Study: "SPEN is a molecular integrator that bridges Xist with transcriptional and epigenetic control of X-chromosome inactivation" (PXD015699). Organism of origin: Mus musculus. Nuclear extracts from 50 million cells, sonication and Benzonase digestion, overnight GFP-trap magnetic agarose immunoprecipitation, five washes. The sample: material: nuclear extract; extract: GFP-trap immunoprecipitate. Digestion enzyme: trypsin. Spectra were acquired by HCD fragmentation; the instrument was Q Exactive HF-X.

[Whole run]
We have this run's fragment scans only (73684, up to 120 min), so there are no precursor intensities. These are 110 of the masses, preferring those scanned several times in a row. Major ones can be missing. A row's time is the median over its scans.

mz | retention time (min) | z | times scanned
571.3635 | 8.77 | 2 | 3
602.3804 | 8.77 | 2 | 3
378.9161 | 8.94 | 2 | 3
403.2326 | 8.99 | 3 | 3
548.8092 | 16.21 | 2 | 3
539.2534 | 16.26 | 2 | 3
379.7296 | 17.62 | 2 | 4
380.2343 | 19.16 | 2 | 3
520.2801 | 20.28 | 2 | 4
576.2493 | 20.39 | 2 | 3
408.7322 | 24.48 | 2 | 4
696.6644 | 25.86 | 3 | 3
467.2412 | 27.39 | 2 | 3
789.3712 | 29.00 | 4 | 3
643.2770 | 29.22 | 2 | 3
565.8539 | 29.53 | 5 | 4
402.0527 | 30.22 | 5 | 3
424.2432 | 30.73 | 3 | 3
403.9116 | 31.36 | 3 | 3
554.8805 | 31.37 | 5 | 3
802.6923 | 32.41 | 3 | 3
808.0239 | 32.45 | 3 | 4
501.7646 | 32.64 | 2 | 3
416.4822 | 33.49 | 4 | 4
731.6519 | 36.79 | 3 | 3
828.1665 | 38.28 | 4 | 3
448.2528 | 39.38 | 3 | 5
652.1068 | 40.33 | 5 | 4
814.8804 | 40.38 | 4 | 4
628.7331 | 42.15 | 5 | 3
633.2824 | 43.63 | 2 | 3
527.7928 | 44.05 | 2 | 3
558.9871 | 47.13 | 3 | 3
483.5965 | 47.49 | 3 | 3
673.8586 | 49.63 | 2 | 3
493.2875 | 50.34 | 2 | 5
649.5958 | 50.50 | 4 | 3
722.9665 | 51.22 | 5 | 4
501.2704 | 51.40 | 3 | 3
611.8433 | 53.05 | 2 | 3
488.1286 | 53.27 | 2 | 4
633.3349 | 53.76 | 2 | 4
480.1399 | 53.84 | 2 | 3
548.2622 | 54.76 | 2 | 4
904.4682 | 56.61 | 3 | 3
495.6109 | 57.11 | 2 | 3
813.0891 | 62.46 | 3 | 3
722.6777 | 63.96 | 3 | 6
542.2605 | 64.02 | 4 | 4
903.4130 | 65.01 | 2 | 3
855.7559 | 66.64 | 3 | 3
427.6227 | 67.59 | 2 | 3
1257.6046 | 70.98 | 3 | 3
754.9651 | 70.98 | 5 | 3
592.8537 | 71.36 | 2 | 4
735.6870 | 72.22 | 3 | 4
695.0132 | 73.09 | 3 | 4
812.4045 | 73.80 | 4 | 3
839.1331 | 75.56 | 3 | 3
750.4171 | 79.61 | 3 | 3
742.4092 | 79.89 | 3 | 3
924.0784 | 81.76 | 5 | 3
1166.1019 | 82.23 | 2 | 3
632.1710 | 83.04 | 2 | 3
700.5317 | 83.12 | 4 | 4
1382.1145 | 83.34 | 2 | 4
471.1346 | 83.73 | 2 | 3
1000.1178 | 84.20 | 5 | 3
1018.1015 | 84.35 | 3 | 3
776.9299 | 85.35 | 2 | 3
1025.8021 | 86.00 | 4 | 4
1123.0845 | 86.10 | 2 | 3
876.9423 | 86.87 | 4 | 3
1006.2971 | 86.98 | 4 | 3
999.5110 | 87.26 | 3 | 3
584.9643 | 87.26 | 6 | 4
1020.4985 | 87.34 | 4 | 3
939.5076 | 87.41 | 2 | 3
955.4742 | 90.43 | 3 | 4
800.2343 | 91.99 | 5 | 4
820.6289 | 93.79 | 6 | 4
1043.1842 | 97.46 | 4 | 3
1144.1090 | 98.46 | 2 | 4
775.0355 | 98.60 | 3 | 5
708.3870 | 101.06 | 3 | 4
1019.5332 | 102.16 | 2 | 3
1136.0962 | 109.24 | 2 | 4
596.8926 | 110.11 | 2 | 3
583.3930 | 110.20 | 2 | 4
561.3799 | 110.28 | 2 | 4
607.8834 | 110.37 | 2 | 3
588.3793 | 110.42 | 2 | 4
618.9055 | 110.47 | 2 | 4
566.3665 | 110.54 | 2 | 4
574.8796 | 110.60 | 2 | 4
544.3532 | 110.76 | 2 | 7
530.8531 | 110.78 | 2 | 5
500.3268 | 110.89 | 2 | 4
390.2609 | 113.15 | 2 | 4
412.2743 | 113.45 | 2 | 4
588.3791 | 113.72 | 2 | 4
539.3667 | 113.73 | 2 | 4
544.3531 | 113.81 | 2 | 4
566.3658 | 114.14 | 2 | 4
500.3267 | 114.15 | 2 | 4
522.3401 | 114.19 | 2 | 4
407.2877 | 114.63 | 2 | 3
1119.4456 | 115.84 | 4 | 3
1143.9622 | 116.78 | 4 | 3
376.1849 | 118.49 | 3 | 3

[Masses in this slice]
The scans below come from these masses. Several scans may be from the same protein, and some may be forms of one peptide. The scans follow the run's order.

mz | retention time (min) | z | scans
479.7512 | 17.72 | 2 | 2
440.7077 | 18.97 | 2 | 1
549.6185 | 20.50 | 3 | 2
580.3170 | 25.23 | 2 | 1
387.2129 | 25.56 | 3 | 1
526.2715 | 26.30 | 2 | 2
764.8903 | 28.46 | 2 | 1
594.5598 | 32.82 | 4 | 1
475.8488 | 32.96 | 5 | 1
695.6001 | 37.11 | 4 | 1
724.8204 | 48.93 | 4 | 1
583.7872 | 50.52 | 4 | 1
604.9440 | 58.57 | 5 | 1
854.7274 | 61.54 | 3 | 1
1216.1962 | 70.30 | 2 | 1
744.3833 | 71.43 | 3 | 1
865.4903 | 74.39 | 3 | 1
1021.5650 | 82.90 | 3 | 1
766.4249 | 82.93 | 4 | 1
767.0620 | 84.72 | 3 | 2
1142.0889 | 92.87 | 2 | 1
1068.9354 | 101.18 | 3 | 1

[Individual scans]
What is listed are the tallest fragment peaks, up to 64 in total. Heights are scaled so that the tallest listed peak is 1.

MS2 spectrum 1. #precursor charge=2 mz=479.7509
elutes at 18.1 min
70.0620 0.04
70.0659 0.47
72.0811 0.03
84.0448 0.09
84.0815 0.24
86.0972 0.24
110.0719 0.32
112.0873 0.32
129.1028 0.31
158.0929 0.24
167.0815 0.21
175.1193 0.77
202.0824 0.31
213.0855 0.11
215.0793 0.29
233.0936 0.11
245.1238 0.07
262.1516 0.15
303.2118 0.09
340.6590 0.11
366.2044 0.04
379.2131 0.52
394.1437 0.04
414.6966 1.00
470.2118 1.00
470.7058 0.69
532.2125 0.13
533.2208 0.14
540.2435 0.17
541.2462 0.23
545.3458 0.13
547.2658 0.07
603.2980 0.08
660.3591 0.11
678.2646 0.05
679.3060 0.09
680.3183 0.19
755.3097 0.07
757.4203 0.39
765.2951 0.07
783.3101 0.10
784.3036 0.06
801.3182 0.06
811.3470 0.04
Fragment ions: 175.1193 y1 +R, 303.2118 y2 +K, 545.3458 y4 +LE, 660.3591 y5 +D, 757.4203 y6 +P, 379.2131 y6^2, 202.0824 b2 +SN, 158.0929 y1-17, 70.0659 P immonium, 84.0448 E-18 immonium, 84.0815 K-17 immonium, 86.0972 L/I immonium, 112.0873 R-17 immonium
Putative peptide: SNPDLEKR [almost certain, 99%]
Source protein: Krueppel-like factor 5 (Klf5, Q9Z0Z7)

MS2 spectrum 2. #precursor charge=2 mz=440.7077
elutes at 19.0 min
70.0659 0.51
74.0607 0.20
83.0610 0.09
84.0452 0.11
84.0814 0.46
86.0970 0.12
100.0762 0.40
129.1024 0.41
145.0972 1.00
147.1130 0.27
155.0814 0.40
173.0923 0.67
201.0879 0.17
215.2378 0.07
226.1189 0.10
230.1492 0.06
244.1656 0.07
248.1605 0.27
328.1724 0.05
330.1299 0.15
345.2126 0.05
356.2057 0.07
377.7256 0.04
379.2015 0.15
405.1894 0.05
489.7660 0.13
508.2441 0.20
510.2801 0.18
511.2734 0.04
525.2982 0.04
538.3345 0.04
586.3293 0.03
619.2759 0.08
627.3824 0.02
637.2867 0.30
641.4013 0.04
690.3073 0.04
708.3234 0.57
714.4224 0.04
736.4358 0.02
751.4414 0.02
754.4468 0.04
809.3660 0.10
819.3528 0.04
Fragment ions: 147.1130 y1 +K, 248.1605 y2 +T, 379.2015 y3 +M, 508.2441 y4 +E, 637.2867 y5 +E, 708.3234 y6 +A, 809.3660 y7 +T, 405.1894 y7^2, 173.0923 b2 +AT, 129.1024 y1-18, 230.1492 y2-18, 619.2759 y5-18, 690.3073 y6-18, 155.0814 b2-18, 226.1189 b3-18, 145.0972 a2, 201.0879 internal AE, 330.1299 internal AEE, 74.0607 T immonium, 84.0452 E-18 immonium, 84.0814 K-17 immonium
Putative peptide: ATAEEMTK [almost certain, 99%]
Source protein: Histone deacetylase 2 (Hdac2, P70288)

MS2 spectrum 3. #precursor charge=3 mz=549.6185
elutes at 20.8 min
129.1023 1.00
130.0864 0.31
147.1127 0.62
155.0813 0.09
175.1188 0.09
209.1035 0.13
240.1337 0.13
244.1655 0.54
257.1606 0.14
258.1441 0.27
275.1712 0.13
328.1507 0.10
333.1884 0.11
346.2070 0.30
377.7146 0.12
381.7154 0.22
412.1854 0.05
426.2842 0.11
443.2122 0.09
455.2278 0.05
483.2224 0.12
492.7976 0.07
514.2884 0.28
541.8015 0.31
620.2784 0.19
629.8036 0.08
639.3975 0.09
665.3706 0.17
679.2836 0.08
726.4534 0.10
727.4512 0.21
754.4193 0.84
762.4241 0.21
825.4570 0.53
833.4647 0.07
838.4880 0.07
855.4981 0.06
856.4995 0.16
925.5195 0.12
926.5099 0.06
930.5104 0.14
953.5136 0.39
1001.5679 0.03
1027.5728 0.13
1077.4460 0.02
Fragment ions: 175.1188 y1 +R, 665.3706 y7, 333.1884 y7^2, 762.4241 y8 +P, 381.7154 y8^2, 833.4647 y9 +A, 930.5104 y10 +P, 1027.5728 y11 +P, 514.2884 y11^2, 209.1035 b2 +HA, 483.2224 b4 +HH, 620.2784 b5 +H, 443.2122 b8^2 +PPA, 328.1507 b3-18, 455.2278 a4, 240.1337 internal PAA, 412.1854 internal HHH
Putative peptide: HAHHHPPAPPPAAGPR [almost certain, 99%]
Source protein: Krueppel-like factor 5 (Klf5, Q9Z0Z7)

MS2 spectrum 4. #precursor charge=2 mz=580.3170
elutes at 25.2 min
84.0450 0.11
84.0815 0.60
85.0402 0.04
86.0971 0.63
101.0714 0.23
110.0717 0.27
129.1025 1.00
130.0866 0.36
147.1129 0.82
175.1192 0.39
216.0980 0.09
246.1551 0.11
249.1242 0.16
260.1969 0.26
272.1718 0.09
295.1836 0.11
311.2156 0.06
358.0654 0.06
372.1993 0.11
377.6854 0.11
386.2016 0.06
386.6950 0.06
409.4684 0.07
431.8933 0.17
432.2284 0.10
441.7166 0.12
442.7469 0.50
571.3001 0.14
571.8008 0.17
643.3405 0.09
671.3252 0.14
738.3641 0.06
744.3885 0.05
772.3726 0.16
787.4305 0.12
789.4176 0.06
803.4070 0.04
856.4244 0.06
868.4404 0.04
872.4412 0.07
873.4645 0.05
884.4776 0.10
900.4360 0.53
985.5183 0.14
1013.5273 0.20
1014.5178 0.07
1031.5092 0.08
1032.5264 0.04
Fragment ions: 147.1129 y1 +K, 260.1969 y2 +I, 216.0980 b2 +SQ, 372.1993 b3 +R, 671.3252 b6 +PCV, 772.3726 b7 +T, 386.6950 b7^2, 900.4360 b8 +Q, 1013.5273 b9 +I, 129.1025 y1-18, 130.0866 y1-17, 377.6854 b7-18^2, 441.7166 b8-18^2, 872.4412 a8, 571.8008 prec-17^2, 84.0450 Q-17 immonium, 84.0815 K-17 immonium, 86.0971 L/I immonium, 101.0714 Q immonium
Putative peptide: SQRPCVTQIK [almost certain, 99%]
Source protein: Krueppel-like factor 5 (Klf5, Q9Z0Z7)

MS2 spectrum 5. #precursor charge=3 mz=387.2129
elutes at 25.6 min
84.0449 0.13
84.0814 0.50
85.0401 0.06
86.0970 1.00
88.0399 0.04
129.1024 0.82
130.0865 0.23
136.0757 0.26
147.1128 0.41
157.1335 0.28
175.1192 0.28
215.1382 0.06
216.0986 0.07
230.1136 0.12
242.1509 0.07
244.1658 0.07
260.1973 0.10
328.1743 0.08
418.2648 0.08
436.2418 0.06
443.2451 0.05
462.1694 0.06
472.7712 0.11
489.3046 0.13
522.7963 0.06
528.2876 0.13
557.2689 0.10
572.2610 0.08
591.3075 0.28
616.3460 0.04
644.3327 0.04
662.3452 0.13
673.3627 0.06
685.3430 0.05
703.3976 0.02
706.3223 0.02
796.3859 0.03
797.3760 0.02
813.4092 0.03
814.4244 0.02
Same neutral mass as scan 4, at another charge and at about the same time. Recurring here: scan 4's b2, y1 and y2.
Fragment ions: 147.1128 y1 +K, 260.1973 y2 +I, 489.3046 y4 +TQ, 472.7712 y8^2, 216.0986 b2 +SQ, 572.2610 b5 +RPC, 129.1024 y1-18, 130.0865 y1-17, 528.2876 y9-17^2, 84.0449 Q-17 immonium, 84.0814 K-17 immonium, 86.0970 L/I immonium
Putative peptide: SQRPCVTQIK [almost certain, 99%]
Source protein: Krueppel-like factor 5 (Klf5, Q9Z0Z7)

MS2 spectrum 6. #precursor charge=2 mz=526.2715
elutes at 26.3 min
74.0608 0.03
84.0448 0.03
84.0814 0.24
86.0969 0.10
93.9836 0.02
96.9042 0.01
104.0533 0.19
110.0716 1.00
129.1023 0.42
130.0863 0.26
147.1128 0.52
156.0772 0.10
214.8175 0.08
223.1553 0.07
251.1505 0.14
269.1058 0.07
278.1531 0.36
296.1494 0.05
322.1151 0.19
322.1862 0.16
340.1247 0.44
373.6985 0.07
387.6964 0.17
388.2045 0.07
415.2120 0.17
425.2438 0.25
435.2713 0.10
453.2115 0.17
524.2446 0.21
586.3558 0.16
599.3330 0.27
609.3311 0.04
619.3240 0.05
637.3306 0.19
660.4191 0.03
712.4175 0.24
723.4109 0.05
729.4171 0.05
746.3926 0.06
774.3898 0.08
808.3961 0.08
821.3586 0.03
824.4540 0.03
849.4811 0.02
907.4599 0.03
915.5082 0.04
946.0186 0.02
Fragment ions: 147.1128 y1 +K, 278.1531 y2 +M, 415.2120 y3 +H, 599.3330 y5 +AL, 712.4175 y6 +L, 849.4811 y7 +H, 425.2438 y7^2, 340.1247 b3 +SDH, 453.2115 b4 +L, 524.2446 b5 +A, 637.3306 b6 +L, 774.3898 b7 +H, 387.6964 b7^2, 129.1023 y1-18, 130.0863 y1-17, 322.1151 b3-18, 619.3240 b6-18, 609.3311 a6, 746.3926 a7, 223.1553 internal HL-28, 251.1505 internal HL, 269.1058 internal HM, 322.1862 internal HLA, 435.2713 internal HLAL, 84.0814 K-17 immonium, 86.0969 L/I immonium, 104.0533 M immonium, 110.0716 H immonium
Putative peptide: SDHLALHMK [almost certain, 99%]
Source protein: Krueppel-like factor 5 (Klf5, Q9Z0Z7) (or a close relative)

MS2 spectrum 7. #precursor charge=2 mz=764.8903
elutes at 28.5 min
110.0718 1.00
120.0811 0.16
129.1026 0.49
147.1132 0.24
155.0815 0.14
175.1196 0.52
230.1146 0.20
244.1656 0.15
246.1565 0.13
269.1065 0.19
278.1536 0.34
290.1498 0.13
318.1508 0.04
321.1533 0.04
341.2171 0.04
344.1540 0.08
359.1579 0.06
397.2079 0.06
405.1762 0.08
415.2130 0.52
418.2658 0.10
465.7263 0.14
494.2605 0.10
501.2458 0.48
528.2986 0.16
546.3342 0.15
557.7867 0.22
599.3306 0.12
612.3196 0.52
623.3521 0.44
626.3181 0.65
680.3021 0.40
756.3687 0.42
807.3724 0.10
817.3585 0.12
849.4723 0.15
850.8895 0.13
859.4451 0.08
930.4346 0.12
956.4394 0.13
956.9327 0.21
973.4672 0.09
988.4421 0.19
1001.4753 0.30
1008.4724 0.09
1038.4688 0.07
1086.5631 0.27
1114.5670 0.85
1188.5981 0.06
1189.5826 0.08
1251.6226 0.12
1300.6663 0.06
Against scan 6, the neutral mass is about 477.24 Da heavier. Shared peaks include scan 6's y1, y2, y3, y5 and y7. Shifted by that mass: scan 6's b3 to 817.3585 (b7 here), b4 to 930.4346 (b8 here), b5 to 1001.4753 (b9 here), b6 to 1114.5670 (b10 here), b7 to 1251.6226 (b11 here).
Fragment ions: 147.1132 y1 +K, 278.1536 y2 +M, 415.2130 y3 +H, 528.2986 y4 +L, 599.3306 y5 +A, 849.4723 y7 +HL, 680.3021 b6, 817.3585 b7 +H, 930.4346 b8 +L, 465.7263 b8^2, 1001.4753 b9 +A, 501.2458 b9^2, 1114.5670 b10 +L, 557.7867 b10^2, 1251.6226 b11 +H, 626.3181 b11^2, 129.1026 y1-18, 756.3687 prec-17^2, 269.1065 internal HM, 110.0718 H immonium, 120.0811 F immonium
Putative peptide: SFSRSDHLALHMK [almost certain, 99%]
Source protein: Krueppel-like factor 5 (Klf5, Q9Z0Z7)

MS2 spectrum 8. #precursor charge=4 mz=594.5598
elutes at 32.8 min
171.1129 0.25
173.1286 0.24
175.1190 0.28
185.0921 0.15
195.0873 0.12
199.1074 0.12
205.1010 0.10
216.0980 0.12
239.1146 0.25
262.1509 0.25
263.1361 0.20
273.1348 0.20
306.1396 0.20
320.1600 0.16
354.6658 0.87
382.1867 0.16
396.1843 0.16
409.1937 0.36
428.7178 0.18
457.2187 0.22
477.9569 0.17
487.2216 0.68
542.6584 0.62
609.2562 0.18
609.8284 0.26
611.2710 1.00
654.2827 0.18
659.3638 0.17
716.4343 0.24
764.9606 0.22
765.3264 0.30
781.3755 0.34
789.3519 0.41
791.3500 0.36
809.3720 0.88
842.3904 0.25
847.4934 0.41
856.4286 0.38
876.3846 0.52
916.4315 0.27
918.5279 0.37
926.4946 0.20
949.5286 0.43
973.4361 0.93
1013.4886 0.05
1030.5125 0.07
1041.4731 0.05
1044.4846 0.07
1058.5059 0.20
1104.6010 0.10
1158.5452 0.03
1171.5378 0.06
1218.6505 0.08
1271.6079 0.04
Fragment ions: 847.4934 y8, 918.5279 y9 +A, 1104.6010 y10 +W, 1218.6505 y11 +N, 609.8284 y11^2, 659.3638 y12^2 +V, 856.4286 b7, 428.7178 b7^2, 1058.5059 b9 +MA, 1271.6079 b11 +VN, 1041.4731 b9-17, 1030.5125 a9
Putative peptide: LNRQQTDMAVNWAGGLHHAKK [highly likely, 90%]
Source protein: Histone deacetylase 2 (Hdac2, P70288)

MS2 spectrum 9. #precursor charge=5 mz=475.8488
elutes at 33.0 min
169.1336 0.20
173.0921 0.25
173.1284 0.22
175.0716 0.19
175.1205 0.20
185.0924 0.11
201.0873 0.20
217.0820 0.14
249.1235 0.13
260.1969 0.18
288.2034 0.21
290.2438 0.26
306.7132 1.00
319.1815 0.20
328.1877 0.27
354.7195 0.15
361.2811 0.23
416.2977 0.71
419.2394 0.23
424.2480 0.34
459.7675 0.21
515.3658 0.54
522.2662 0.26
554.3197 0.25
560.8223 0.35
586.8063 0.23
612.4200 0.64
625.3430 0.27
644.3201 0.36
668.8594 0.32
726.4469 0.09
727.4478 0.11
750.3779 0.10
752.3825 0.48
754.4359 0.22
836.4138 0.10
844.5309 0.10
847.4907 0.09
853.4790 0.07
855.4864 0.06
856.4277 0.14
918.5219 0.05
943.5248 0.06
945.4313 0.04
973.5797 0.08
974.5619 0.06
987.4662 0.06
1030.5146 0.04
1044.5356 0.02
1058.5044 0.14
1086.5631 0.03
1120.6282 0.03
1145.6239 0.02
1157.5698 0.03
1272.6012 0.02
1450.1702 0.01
The same neutral mass as scan 8, in a different charge state and at about the same time. Recurring here: that scan's b7, b9, y8 and y9.
Fragment ions: 847.4907 y8, 424.2480 y8^2, 918.5219 y9 +A, 459.7675 y9^2, 856.4277 b7, 987.4662 b8 +M, 1058.5044 b9 +A, 1157.5698 b10 +V, 1030.5146 a9
Putative peptide: LNRQQTDMAVNWAGGLHHAKK [highly likely, 90%]
Source protein: Histone deacetylase 2 (Hdac2, P70288)

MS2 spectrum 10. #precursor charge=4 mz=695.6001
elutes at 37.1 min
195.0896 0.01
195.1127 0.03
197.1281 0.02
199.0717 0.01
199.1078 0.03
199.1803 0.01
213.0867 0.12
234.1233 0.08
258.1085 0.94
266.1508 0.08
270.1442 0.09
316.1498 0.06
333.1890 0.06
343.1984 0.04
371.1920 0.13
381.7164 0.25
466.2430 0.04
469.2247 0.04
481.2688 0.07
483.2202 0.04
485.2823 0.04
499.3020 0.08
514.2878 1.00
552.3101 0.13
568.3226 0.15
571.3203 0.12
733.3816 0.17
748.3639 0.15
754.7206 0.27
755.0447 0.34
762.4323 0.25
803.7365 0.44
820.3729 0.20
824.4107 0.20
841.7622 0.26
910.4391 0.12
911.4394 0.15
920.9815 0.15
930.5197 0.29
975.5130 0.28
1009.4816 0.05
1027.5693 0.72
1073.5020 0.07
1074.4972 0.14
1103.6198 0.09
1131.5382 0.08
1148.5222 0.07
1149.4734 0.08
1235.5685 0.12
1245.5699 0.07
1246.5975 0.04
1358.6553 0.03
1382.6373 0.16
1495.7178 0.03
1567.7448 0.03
Against scan 3, this peptide measures about 1132.54 Da heavier. The peaks in common include scan 3's y7^2, y8, y8^2, y10, y11 and y11^2. Shifted by that mass, divided by the ion's charge: that scan's b8^2 to 1009.4816 (b19^2 here).
Fragment ions: 568.3226 y6, 333.1890 y7^2 +P, 762.4323 y8 +P, 381.7164 y8^2, 930.5197 y10 +PA, 1027.5693 y11 +P, 514.2878 y11^2, 754.7206 y22^3, 803.7365 y23^3 +F, 258.1085 b3 +DAA, 371.1920 b4 +L, 1009.4816 b19^2, 343.1984 a4, 195.1127 internal PP, 266.1508 internal PPA, 483.2202 internal HAHH
Putative peptide: DAALFSGDDLKHAHHHPPAPPPAAGPR [highly likely, 90%]
Source protein: Krueppel-like factor 5 (Klf5, Q9Z0Z7)

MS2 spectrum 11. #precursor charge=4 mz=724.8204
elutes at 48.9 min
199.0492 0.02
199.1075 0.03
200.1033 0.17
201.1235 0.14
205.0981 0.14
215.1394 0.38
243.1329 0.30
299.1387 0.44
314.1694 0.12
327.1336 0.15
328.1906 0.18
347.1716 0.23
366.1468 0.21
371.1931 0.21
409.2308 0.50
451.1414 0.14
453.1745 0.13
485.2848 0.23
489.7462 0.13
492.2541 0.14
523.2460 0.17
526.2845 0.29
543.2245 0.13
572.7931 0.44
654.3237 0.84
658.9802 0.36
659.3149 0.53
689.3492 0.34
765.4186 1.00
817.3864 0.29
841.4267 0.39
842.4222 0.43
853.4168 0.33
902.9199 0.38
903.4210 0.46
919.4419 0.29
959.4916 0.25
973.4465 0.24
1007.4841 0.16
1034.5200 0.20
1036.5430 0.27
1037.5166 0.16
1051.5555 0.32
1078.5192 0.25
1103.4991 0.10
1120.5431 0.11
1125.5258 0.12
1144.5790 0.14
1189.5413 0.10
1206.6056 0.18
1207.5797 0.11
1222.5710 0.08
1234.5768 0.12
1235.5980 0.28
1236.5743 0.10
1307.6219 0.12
Fragment ions: 409.2308 y3 +PHR, 765.4186 y6 +PMK, 959.4916 y8 +GH, 1144.5790 y10 +GQ, 572.7931 y10^2, 654.3237 y11^2 +Y, 817.3864 y13^2 +YY, 902.9199 y15^2 +GN, 366.1468 b3 +VCY, 903.4210 y15^2 M+1
Putative peptide: VCYYYDGDIGNYYYGQGHPMKPHR [highly likely, 90%]
Source protein: Histone deacetylase 2 (Hdac2, P70288)

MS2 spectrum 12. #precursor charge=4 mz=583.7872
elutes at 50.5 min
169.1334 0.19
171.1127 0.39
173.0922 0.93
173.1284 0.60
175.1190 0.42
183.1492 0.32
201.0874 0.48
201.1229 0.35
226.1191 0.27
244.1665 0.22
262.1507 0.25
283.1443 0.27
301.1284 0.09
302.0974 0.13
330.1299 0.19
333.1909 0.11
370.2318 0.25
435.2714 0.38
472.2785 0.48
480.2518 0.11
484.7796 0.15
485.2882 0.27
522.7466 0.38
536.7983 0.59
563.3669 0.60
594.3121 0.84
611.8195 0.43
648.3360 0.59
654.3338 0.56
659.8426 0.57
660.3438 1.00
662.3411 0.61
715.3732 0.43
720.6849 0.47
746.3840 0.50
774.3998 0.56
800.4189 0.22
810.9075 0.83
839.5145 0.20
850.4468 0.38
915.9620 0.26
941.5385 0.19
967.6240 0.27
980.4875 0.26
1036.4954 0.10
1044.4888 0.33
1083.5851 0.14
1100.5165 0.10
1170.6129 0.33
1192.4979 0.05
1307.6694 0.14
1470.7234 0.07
Fragment ions: 175.1190 y1 +R, 435.2714 y3 +FL, 563.3669 y4 +K, 839.5145 y6 +YI, 484.7796 y7^2 +E, 1083.5851 y8 +D, 1170.6129 y9 +S, 1307.6694 y10 +H, 654.3338 y10^2, 1470.7234 y11 +Y, 850.4468 y13^2 +TK, 915.9620 y14^2 +M, 980.4875 y15^2 +E, 720.6849 y17^3 +AE, 173.0922 b2 +AT, 1036.4954 y16-17^2, 226.1191 b3-18, 330.1299 internal AEE
Putative peptide: ATAEEMTKYHSDEYIKFLR [almost certain, 99%]
Source protein: Histone deacetylase 2 (Hdac2, P70288)

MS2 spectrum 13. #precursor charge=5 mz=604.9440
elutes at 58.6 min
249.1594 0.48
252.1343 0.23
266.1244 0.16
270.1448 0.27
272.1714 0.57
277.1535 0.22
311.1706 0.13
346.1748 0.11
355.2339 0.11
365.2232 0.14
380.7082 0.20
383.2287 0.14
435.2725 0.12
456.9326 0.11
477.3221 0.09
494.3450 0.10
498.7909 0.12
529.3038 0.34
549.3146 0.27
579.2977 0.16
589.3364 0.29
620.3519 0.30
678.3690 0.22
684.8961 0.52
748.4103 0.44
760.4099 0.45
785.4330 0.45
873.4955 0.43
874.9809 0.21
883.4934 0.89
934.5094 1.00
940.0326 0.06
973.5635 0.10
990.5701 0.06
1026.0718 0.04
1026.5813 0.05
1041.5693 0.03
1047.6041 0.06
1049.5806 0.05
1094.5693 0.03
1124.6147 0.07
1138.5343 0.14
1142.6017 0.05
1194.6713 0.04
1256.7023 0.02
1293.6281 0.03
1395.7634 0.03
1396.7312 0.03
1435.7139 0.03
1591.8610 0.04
Fragment ions: 529.3038 y8^2, 684.8961 y11^2 +PTL, 456.9326 y11^3, 785.4330 y13^2 +NS, 883.4934 y15^2 +PV, 589.3364 y15^3, 940.0326 y16^2 +L, 990.5701 y17^2 +T, 1026.0718 y18^2 +A, 435.2725 b4, 549.3146 b5 +N, 760.4099 b7 +PN, 380.7082 b7^2, 873.4955 b8 +L, 874.9809 y15-17^2, 1124.6147 b11-18, 252.1343 internal PAT-18, 270.1448 internal PAT, 311.1706 internal PVN, 383.2287 internal LPAT, 1026.5813 y18^2 M+1
Putative peptide: LAIHNPNLPATLPVNSPTLPPVRYNRR [highly likely, 90%]
Source protein: Krueppel-like factor 5 (Klf5, Q9Z0Z7)

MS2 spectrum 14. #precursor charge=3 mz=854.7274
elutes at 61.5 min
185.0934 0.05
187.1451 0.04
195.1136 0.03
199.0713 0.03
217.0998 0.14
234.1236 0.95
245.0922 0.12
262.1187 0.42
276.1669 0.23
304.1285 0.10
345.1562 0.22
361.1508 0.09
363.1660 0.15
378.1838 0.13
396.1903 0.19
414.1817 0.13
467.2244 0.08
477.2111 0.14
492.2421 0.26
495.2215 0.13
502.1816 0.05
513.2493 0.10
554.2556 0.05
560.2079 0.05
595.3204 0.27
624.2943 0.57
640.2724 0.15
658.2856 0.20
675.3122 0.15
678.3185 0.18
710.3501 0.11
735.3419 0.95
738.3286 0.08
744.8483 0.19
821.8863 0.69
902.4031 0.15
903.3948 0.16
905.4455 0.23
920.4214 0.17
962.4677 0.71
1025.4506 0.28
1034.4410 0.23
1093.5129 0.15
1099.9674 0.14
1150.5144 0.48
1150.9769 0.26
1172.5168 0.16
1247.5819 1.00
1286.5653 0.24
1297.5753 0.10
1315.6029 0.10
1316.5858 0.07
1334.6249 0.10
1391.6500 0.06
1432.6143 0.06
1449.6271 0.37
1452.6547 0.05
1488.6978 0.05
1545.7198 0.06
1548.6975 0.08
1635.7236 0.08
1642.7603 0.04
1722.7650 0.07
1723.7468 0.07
Fragment ions: 276.1669 y2 +TR, 492.2421 y4 +SE, 678.3185 y5 +W, 735.3419 y6 +G, 905.4455 y8 +AV, 962.4677 y9 +G, 1093.5129 y10 +M, 1150.5144 y11 +G, 1247.5819 y12 +P, 624.2943 y12^2, 1334.6249 y13 +S, 1391.6500 y14 +G, 1488.6978 y15 +P, 744.8483 y15^2, 1545.7198 y16 +G, 1642.7603 y17 +P, 821.8863 y17^2, 675.3122 b7, 920.4214 b10 +SGT, 1315.6029 b15, 1316.5858 y13-18, 658.2856 b7-17, 902.4031 b10-18, 903.3948 b10-17, 1297.5753 b15-18, 1452.6547 b17-17, 185.0934 internal SP, 396.1903 internal PGPGS, 414.1817 internal PGMGA, 513.2493 internal PGMGAV
Putative peptide: YSNGPGVSGTPGPGSPGMGAVGWSETR [almost certain, 99%]
Source protein: Zinc finger protein 219 (Znf219, Q6IQX8)
Probably co-isolated: NFTMDTESSVYNFEGEDYREK/3 at m/z 854.36, with 262.1187 b2, 363.1660 b3, 595.3204 y4, 710.3501 y5, 1025.4506 y8, 1172.5168 y9, 1286.5653 y10, 1449.6271 y11, 1548.6975 y12, 1635.7236 y13, 1722.7650 y14

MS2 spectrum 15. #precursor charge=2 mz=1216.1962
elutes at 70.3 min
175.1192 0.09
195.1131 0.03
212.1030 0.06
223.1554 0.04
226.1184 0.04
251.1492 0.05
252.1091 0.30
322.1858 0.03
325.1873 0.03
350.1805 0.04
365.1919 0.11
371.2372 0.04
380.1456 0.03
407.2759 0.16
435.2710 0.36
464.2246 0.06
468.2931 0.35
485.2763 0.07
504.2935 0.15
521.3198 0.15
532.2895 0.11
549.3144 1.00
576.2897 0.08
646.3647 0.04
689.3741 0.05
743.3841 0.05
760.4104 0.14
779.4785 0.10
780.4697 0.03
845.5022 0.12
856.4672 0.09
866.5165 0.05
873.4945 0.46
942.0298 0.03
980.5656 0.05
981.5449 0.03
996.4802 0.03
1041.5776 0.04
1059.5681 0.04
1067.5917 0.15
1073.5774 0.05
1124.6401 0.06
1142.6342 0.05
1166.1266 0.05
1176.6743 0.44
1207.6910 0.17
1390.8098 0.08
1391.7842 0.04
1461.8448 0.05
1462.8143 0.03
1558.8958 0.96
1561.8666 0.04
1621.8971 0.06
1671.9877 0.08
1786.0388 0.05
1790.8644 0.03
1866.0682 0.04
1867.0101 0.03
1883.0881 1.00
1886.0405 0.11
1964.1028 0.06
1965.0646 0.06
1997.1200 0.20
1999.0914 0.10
Against scan 13, this peptide measures about 589.31 Da lighter. Recurring here: that scan's b4, b5, b7 and b8.
Fragment ions: 175.1192 y1 +R, 371.2372 y3 +PV, 468.2931 y4 +P, 779.4785 y7 +PTL, 866.5165 y8 +S, 1176.6743 y11 +PVN, 1390.8098 y13 +TL, 1461.8448 y14 +A, 1558.8958 y15 +P, 1671.9877 y16 +L, 1786.0388 y17 +N, 1883.0881 y18 +P, 1997.1200 y19 +N, 1067.5917 y20^2 +H, 435.2710 b4, 549.3144 b5 +N, 646.3647 b6 +P, 760.4104 b7 +N, 873.4945 b8 +L, 1041.5776 b10 +PA, 1142.6342 b11 +T, 1964.1028 b19, 1866.0682 y18-17, 532.2895 b5-17, 743.3841 b7-17, 856.4672 b8-17, 407.2759 a4, 521.3198 a5, 845.5022 a8, 1207.6910 prec-17^2, 195.1131 internal PP, 212.1030 internal NP, 223.1554 internal IH-28, 251.1492 internal IH, 252.1091 internal HN, 322.1858 internal AIH, 325.1873 internal PNL, 365.1919 internal IHN
Putative peptide: LAIHNPNLPATLPVNSPTLPPVR [almost certain, 99%]
Source protein: Krueppel-like factor 5 (Klf5, Q9Z0Z7)

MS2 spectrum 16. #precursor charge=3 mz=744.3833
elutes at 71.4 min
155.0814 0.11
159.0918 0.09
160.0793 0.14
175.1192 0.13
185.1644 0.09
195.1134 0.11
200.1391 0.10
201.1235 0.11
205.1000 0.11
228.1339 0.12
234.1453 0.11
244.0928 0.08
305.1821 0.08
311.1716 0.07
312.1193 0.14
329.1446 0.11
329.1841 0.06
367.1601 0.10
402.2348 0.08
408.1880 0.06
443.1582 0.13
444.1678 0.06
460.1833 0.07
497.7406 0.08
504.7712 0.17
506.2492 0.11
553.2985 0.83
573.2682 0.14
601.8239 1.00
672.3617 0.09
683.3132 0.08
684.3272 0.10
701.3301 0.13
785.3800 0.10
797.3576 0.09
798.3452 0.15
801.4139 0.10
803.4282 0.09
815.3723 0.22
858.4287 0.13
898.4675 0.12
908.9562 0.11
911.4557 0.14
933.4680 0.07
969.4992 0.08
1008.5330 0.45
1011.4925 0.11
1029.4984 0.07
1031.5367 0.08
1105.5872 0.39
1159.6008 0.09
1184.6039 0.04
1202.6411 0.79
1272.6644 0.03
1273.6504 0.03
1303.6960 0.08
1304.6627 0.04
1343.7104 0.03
Fragment ions: 234.1453 y2 +SK, 305.1821 y3 +A, 1008.5330 y10, 504.7712 y10^2, 1105.5872 y11 +P, 553.2985 y11^2, 1202.6411 y12 +P, 601.8239 y12^2, 1303.6960 y13 +T, 329.1446 b3 +QAE, 460.1833 b4 +M, 573.2682 b5 +L, 701.3301 b6 +Q, 815.3723 b7 +N, 1029.4984 b9 +LT, 201.1235 y4-17^2, 312.1193 b3-17, 443.1582 b4-17, 683.3132 b6-18, 797.3576 b7-18, 798.3452 b7-17, 1011.4925 b9-18, 195.1134 internal PP, 200.1391 internal NL-28, 228.1339 internal NL, 311.1716 internal NLT-18, 329.1841 internal NLT
Putative peptide: QAEMLQNLTPPPSYAATIASK [almost certain, 99%]
Source protein: Krueppel-like factor 5 (Klf5, Q9Z0Z7)

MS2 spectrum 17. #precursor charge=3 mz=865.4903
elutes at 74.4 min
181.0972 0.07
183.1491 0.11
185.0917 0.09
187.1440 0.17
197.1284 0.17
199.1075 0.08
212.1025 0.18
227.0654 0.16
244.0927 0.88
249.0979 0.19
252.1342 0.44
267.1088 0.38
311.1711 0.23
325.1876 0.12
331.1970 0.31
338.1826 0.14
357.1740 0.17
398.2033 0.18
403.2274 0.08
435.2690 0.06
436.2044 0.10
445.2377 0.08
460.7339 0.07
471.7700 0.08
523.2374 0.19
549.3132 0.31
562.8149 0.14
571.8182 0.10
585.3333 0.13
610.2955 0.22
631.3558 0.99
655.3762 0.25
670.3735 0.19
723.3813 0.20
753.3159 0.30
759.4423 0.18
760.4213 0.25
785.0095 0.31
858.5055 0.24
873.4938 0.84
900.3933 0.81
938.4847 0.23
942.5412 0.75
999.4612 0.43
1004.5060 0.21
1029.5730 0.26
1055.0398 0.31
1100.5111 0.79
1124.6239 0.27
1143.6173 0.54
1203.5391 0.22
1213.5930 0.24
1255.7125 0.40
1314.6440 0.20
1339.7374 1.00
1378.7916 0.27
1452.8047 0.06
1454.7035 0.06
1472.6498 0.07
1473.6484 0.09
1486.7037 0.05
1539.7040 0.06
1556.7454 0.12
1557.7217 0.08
Relative to scan 15, this peptide measures about 163.07 Da heavier. Shared peaks include scan 15's b4, b5 and b8. Moved by the same mass: scan 15's y1 to 338.1826 (y2 here), y4 to 631.3558 (y5 here), y7 to 942.5412 (y8 here), y8 to 1029.5730 (y9 here), y11 to 1339.7374 (y12 here).
Fragment ions: 338.1826 y2 +RY, 631.3558 y5 +PPV, 942.5412 y8 +PTL, 471.7700 y8^2, 1029.5730 y9 +S, 1143.6173 y10 +N, 1339.7374 y12 +PV, 670.3735 y12^2, 1452.8047 y13 +L, 435.2690 b4, 549.3132 b5 +N, 873.4938 b8 +PNL, 571.8182 b11^2 +PAT, 1255.7125 b12 +L, 1124.6239 b11-18, 562.8149 b11-18^2, 311.1711 internal PVN, 325.1876 internal PNL, 398.2033 internal PVNS
Putative peptide: LAIHNPNLPATLPVNSPTLPPVRY [highly likely, 90%]
Source protein: Krueppel-like factor 5 (Klf5, Q9Z0Z7)

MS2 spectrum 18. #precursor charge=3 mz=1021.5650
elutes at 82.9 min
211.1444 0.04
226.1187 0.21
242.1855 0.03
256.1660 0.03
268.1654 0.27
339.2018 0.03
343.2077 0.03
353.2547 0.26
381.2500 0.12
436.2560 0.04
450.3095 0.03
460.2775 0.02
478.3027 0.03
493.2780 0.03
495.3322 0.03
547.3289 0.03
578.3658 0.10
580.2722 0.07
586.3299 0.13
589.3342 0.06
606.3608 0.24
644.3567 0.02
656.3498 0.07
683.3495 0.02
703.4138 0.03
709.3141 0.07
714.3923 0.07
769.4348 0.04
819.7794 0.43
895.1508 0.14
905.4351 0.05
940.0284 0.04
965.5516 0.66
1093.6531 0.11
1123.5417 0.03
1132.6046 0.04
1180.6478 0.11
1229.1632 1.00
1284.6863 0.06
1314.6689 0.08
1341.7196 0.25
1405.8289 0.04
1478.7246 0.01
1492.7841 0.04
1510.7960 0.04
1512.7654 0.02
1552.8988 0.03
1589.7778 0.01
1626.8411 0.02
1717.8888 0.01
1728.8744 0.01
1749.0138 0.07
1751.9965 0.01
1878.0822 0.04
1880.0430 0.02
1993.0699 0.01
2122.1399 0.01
Fragment ions: 343.2077 y3 +PAR, 656.3498 y7, 769.4348 y8 +L, 965.5516 y10 +PV, 1093.6531 y11 +K, 547.3289 y11^2, 1405.8289 y14 +AQL, 1552.8988 y15 +F, 1749.0138 y17 +PV, 1878.0822 y18 +E, 1993.0699 y19 +D, 1180.6478 y23^2, 1229.1632 y24^2 +P, 1341.7196 y26^2 +PQ, 268.1654 b3 +LGP, 381.2500 b4 +L, 478.3027 b5 +P, 606.3608 b6 +Q, 703.4138 b7 +P, 1314.6689 b13, 1510.7960 b15 +PV, 1728.8744 b17 +FA, 1284.6863 y25-17^2, 589.3342 b6-17, 1492.7841 b15-18, 353.2547 a4, 450.3095 a5, 578.3658 a6, 211.1444 internal PL, 226.1187 internal PQ, 242.1855 internal LK, 339.2018 internal LPQ, 436.2560 internal PLPQ, 580.2722 internal PPAAQD
Putative peptide: LGPLPQPPAAQDEPVFAQLKPVLGAANPAR [almost certain, 98%]
Source protein: Krueppel-like factor 5 (Klf5, Q9Z0Z7)

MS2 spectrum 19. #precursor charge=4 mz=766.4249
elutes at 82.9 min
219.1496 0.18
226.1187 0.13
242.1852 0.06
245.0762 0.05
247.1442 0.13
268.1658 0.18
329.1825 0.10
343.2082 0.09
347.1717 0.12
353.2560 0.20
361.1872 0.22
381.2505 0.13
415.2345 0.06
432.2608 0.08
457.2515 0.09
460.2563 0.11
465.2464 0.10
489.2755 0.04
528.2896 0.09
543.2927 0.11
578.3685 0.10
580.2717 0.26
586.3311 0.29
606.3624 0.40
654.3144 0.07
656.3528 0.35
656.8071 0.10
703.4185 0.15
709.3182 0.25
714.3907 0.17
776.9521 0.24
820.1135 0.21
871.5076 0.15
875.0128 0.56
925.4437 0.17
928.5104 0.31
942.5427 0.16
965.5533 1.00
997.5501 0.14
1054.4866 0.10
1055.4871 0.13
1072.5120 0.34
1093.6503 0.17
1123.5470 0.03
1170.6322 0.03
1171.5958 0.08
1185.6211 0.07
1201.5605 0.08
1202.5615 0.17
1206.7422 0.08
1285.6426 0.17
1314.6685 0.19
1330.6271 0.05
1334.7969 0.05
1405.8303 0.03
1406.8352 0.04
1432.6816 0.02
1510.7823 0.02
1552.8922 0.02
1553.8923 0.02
The same neutral mass as scan 18, in a different charge state and at about the same time. Shared peaks include scan 18's b13, b15, y3, y7, y10, y11, y14 and y15.
Fragment ions: 343.2082 y3 +PAR, 457.2515 y4 +N, 528.2896 y5 +A, 656.3528 y7 +GA, 965.5533 y10 +PVL, 1093.6503 y11 +K, 1206.7422 y12 +L, 1334.7969 y13 +Q, 1405.8303 y14 +A, 1552.8922 y15 +F, 776.9521 y15^2, 875.0128 y17^2 +PV, 268.1658 b3 +LGP, 381.2505 b4 +L, 606.3624 b6 +PQ, 703.4185 b7 +P, 871.5076 b9 +PA, 942.5427 b10 +A, 1185.6211 b12 +QD, 1314.6685 b13 +E, 1510.7823 b15 +PV, 353.2560 a4, 578.3685 a6, 219.1496 internal VF-28, 226.1187 internal PQ, 242.1852 internal LK, 245.0762 internal DE, 247.1442 internal VF, 347.1717 internal FAQ, 415.2345 internal PVFA, 460.2563 internal FAQL, 465.2464 internal PPAAQ, 543.2927 internal PVFAQ, 580.2717 internal PPAAQD, 1406.8352 y14 M+1, 1553.8923 y15 M+1
Putative peptide: LGPLPQPPAAQDEPVFAQLKPVLGAANPAR [almost certain, 99%]
Source protein: Krueppel-like factor 5 (Klf5, Q9Z0Z7)

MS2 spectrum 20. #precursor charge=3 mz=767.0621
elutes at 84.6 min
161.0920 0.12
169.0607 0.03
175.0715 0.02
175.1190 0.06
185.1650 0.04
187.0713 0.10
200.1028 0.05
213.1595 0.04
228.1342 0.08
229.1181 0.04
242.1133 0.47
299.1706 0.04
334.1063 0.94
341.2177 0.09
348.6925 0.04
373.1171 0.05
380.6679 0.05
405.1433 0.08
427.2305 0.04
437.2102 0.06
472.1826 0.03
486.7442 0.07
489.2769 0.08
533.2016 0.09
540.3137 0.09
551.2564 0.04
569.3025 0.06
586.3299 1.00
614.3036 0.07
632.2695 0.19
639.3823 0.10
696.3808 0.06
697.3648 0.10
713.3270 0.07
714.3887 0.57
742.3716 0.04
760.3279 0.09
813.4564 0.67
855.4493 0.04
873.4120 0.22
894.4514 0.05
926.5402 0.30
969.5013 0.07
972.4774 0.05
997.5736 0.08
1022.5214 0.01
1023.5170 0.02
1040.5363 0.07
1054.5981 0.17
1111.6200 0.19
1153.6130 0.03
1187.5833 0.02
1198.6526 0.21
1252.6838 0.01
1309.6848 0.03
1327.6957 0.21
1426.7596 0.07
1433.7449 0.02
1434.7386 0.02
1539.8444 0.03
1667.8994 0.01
Fragment ions: none
Putative peptide: unassigned

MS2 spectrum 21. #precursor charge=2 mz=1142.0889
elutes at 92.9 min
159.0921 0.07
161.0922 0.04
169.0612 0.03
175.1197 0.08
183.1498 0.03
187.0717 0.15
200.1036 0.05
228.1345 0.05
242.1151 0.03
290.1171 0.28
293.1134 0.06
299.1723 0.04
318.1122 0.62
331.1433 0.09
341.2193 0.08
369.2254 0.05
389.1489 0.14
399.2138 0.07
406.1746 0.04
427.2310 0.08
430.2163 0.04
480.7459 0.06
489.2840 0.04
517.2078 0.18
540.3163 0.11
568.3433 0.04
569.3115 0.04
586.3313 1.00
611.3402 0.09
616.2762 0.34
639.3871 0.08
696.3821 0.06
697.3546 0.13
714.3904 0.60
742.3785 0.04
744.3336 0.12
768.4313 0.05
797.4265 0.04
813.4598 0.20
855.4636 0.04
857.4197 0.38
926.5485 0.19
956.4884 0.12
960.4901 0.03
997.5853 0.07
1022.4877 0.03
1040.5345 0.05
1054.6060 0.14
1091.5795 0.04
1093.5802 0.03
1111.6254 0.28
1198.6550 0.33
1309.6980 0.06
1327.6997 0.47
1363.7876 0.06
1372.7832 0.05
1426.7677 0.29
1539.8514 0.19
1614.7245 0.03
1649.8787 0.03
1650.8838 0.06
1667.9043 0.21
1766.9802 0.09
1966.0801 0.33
Fragment ions: none
Putative peptide: no reliable match

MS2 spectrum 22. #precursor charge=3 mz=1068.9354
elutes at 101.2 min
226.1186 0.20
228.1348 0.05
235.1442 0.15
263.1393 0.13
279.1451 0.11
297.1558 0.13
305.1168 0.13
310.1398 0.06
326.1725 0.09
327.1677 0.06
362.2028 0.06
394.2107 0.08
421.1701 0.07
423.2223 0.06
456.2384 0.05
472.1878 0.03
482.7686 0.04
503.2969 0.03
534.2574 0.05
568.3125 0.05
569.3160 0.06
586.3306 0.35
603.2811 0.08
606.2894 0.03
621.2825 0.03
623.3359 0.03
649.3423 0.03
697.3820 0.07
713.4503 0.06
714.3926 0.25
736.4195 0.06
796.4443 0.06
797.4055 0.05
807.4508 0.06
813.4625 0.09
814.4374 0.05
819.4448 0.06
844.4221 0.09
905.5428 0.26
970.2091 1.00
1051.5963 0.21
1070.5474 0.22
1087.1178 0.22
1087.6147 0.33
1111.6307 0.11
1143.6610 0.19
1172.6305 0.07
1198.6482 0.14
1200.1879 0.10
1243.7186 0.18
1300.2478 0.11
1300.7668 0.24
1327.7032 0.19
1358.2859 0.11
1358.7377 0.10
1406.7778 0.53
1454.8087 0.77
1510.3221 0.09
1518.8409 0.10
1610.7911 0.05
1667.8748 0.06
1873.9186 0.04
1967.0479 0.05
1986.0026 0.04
Fragment ions: 796.4443 y7, 482.7686 y9^2 +PA, 905.5428 y18^2, 1051.5963 y20^2 +YE, 1087.1178 y21^2 +A, 1143.6610 y22^2 +L, 1200.1879 y23^2 +L, 1243.7186 y24^2 +S, 1300.2478 y25^2 +L, 1454.8087 y28^2 +PPD, 1518.8409 y29^2 +Q, 297.1558 b3 +APQ, 394.2107 b4 +P, 606.2894 b6 +PD, 1510.3221 y29-17^2, 279.1451 b3-18, 226.1186 internal GPA, 310.1398 internal PPD, 326.1725 internal PDL, 423.2223 internal PPDL, 1087.6147 y21^2 M+1
Putative peptide: APQPPDLSLLAYEPLGPALLLAPAPAPAERR [highly likely, 90%]
Source protein: Zinc finger protein 219 (Znf219, Q6IQX8)

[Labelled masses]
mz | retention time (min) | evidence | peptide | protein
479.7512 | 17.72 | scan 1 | SNPDLEKR | Klf5
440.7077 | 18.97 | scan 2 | ATAEEMTK | Hdac2
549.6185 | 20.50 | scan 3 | HAHHHPPAPPPAAGPR | Klf5
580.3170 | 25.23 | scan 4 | SQRPCVTQIK | Klf5
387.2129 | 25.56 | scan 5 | SQRPCVTQIK | Klf5
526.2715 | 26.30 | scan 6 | SDHLALHMK | Klf5 (or a close relative)
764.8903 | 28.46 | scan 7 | SFSRSDHLALHMK | Klf5
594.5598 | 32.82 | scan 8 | LNRQQTDMAVNWAGGLHHAKK | Hdac2
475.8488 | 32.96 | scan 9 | LNRQQTDMAVNWAGGLHHAKK | Hdac2
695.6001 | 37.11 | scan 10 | DAALFSGDDLKHAHHHPPAPPPAAGPR | Klf5
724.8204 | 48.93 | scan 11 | VCYYYDGDIGNYYYGQGHPMKPHR | Hdac2
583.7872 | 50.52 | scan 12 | ATAEEMTKYHSDEYIKFLR | Hdac2
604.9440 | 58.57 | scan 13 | LAIHNPNLPATLPVNSPTLPPVRYNRR | Klf5
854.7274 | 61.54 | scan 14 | YSNGPGVSGTPGPGSPGMGAVGWSETR | Znf219
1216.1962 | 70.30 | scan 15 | LAIHNPNLPATLPVNSPTLPPVR | Klf5
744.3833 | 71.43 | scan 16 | QAEMLQNLTPPPSYAATIASK | Klf5
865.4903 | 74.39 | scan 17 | LAIHNPNLPATLPVNSPTLPPVRY | Klf5
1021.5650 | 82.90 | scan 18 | LGPLPQPPAAQDEPVFAQLKPVLGAANPAR | Klf5
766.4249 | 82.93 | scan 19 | LGPLPQPPAAQDEPVFAQLKPVLGAANPAR | Klf5
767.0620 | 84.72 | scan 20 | unassigned | -
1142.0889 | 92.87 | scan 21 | unassigned | -
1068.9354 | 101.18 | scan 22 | APQPPDLSLLAYEPLGPALLLAPAPAPAERR | Znf219

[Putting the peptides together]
- Scans 1, 3, 4, 5, 6, 7, 10, 13, 15, 16, 17, 18 and 19: 11 peptides of Krueppel-like factor 5 (Klf5, Q9Z0Z7). These scans cover residues 12-68, 142-151, 304-359 and 430-442 of its 446 residues. 1 of the peptides could also come from a close relative.
- Scans 2, 8, 9, 11 and 12: 4 peptides of Histone deacetylase 2 (Hdac2, P70288). These scans cover residues 12-35, 60-78 and 125-145 of its 488 residues.
- Scans 14 and 22: 2 peptides of Zinc finger protein 219 (Znf219, Q6IQX8). These scans cover residues 29-55 and 346-376 of its 726 residues.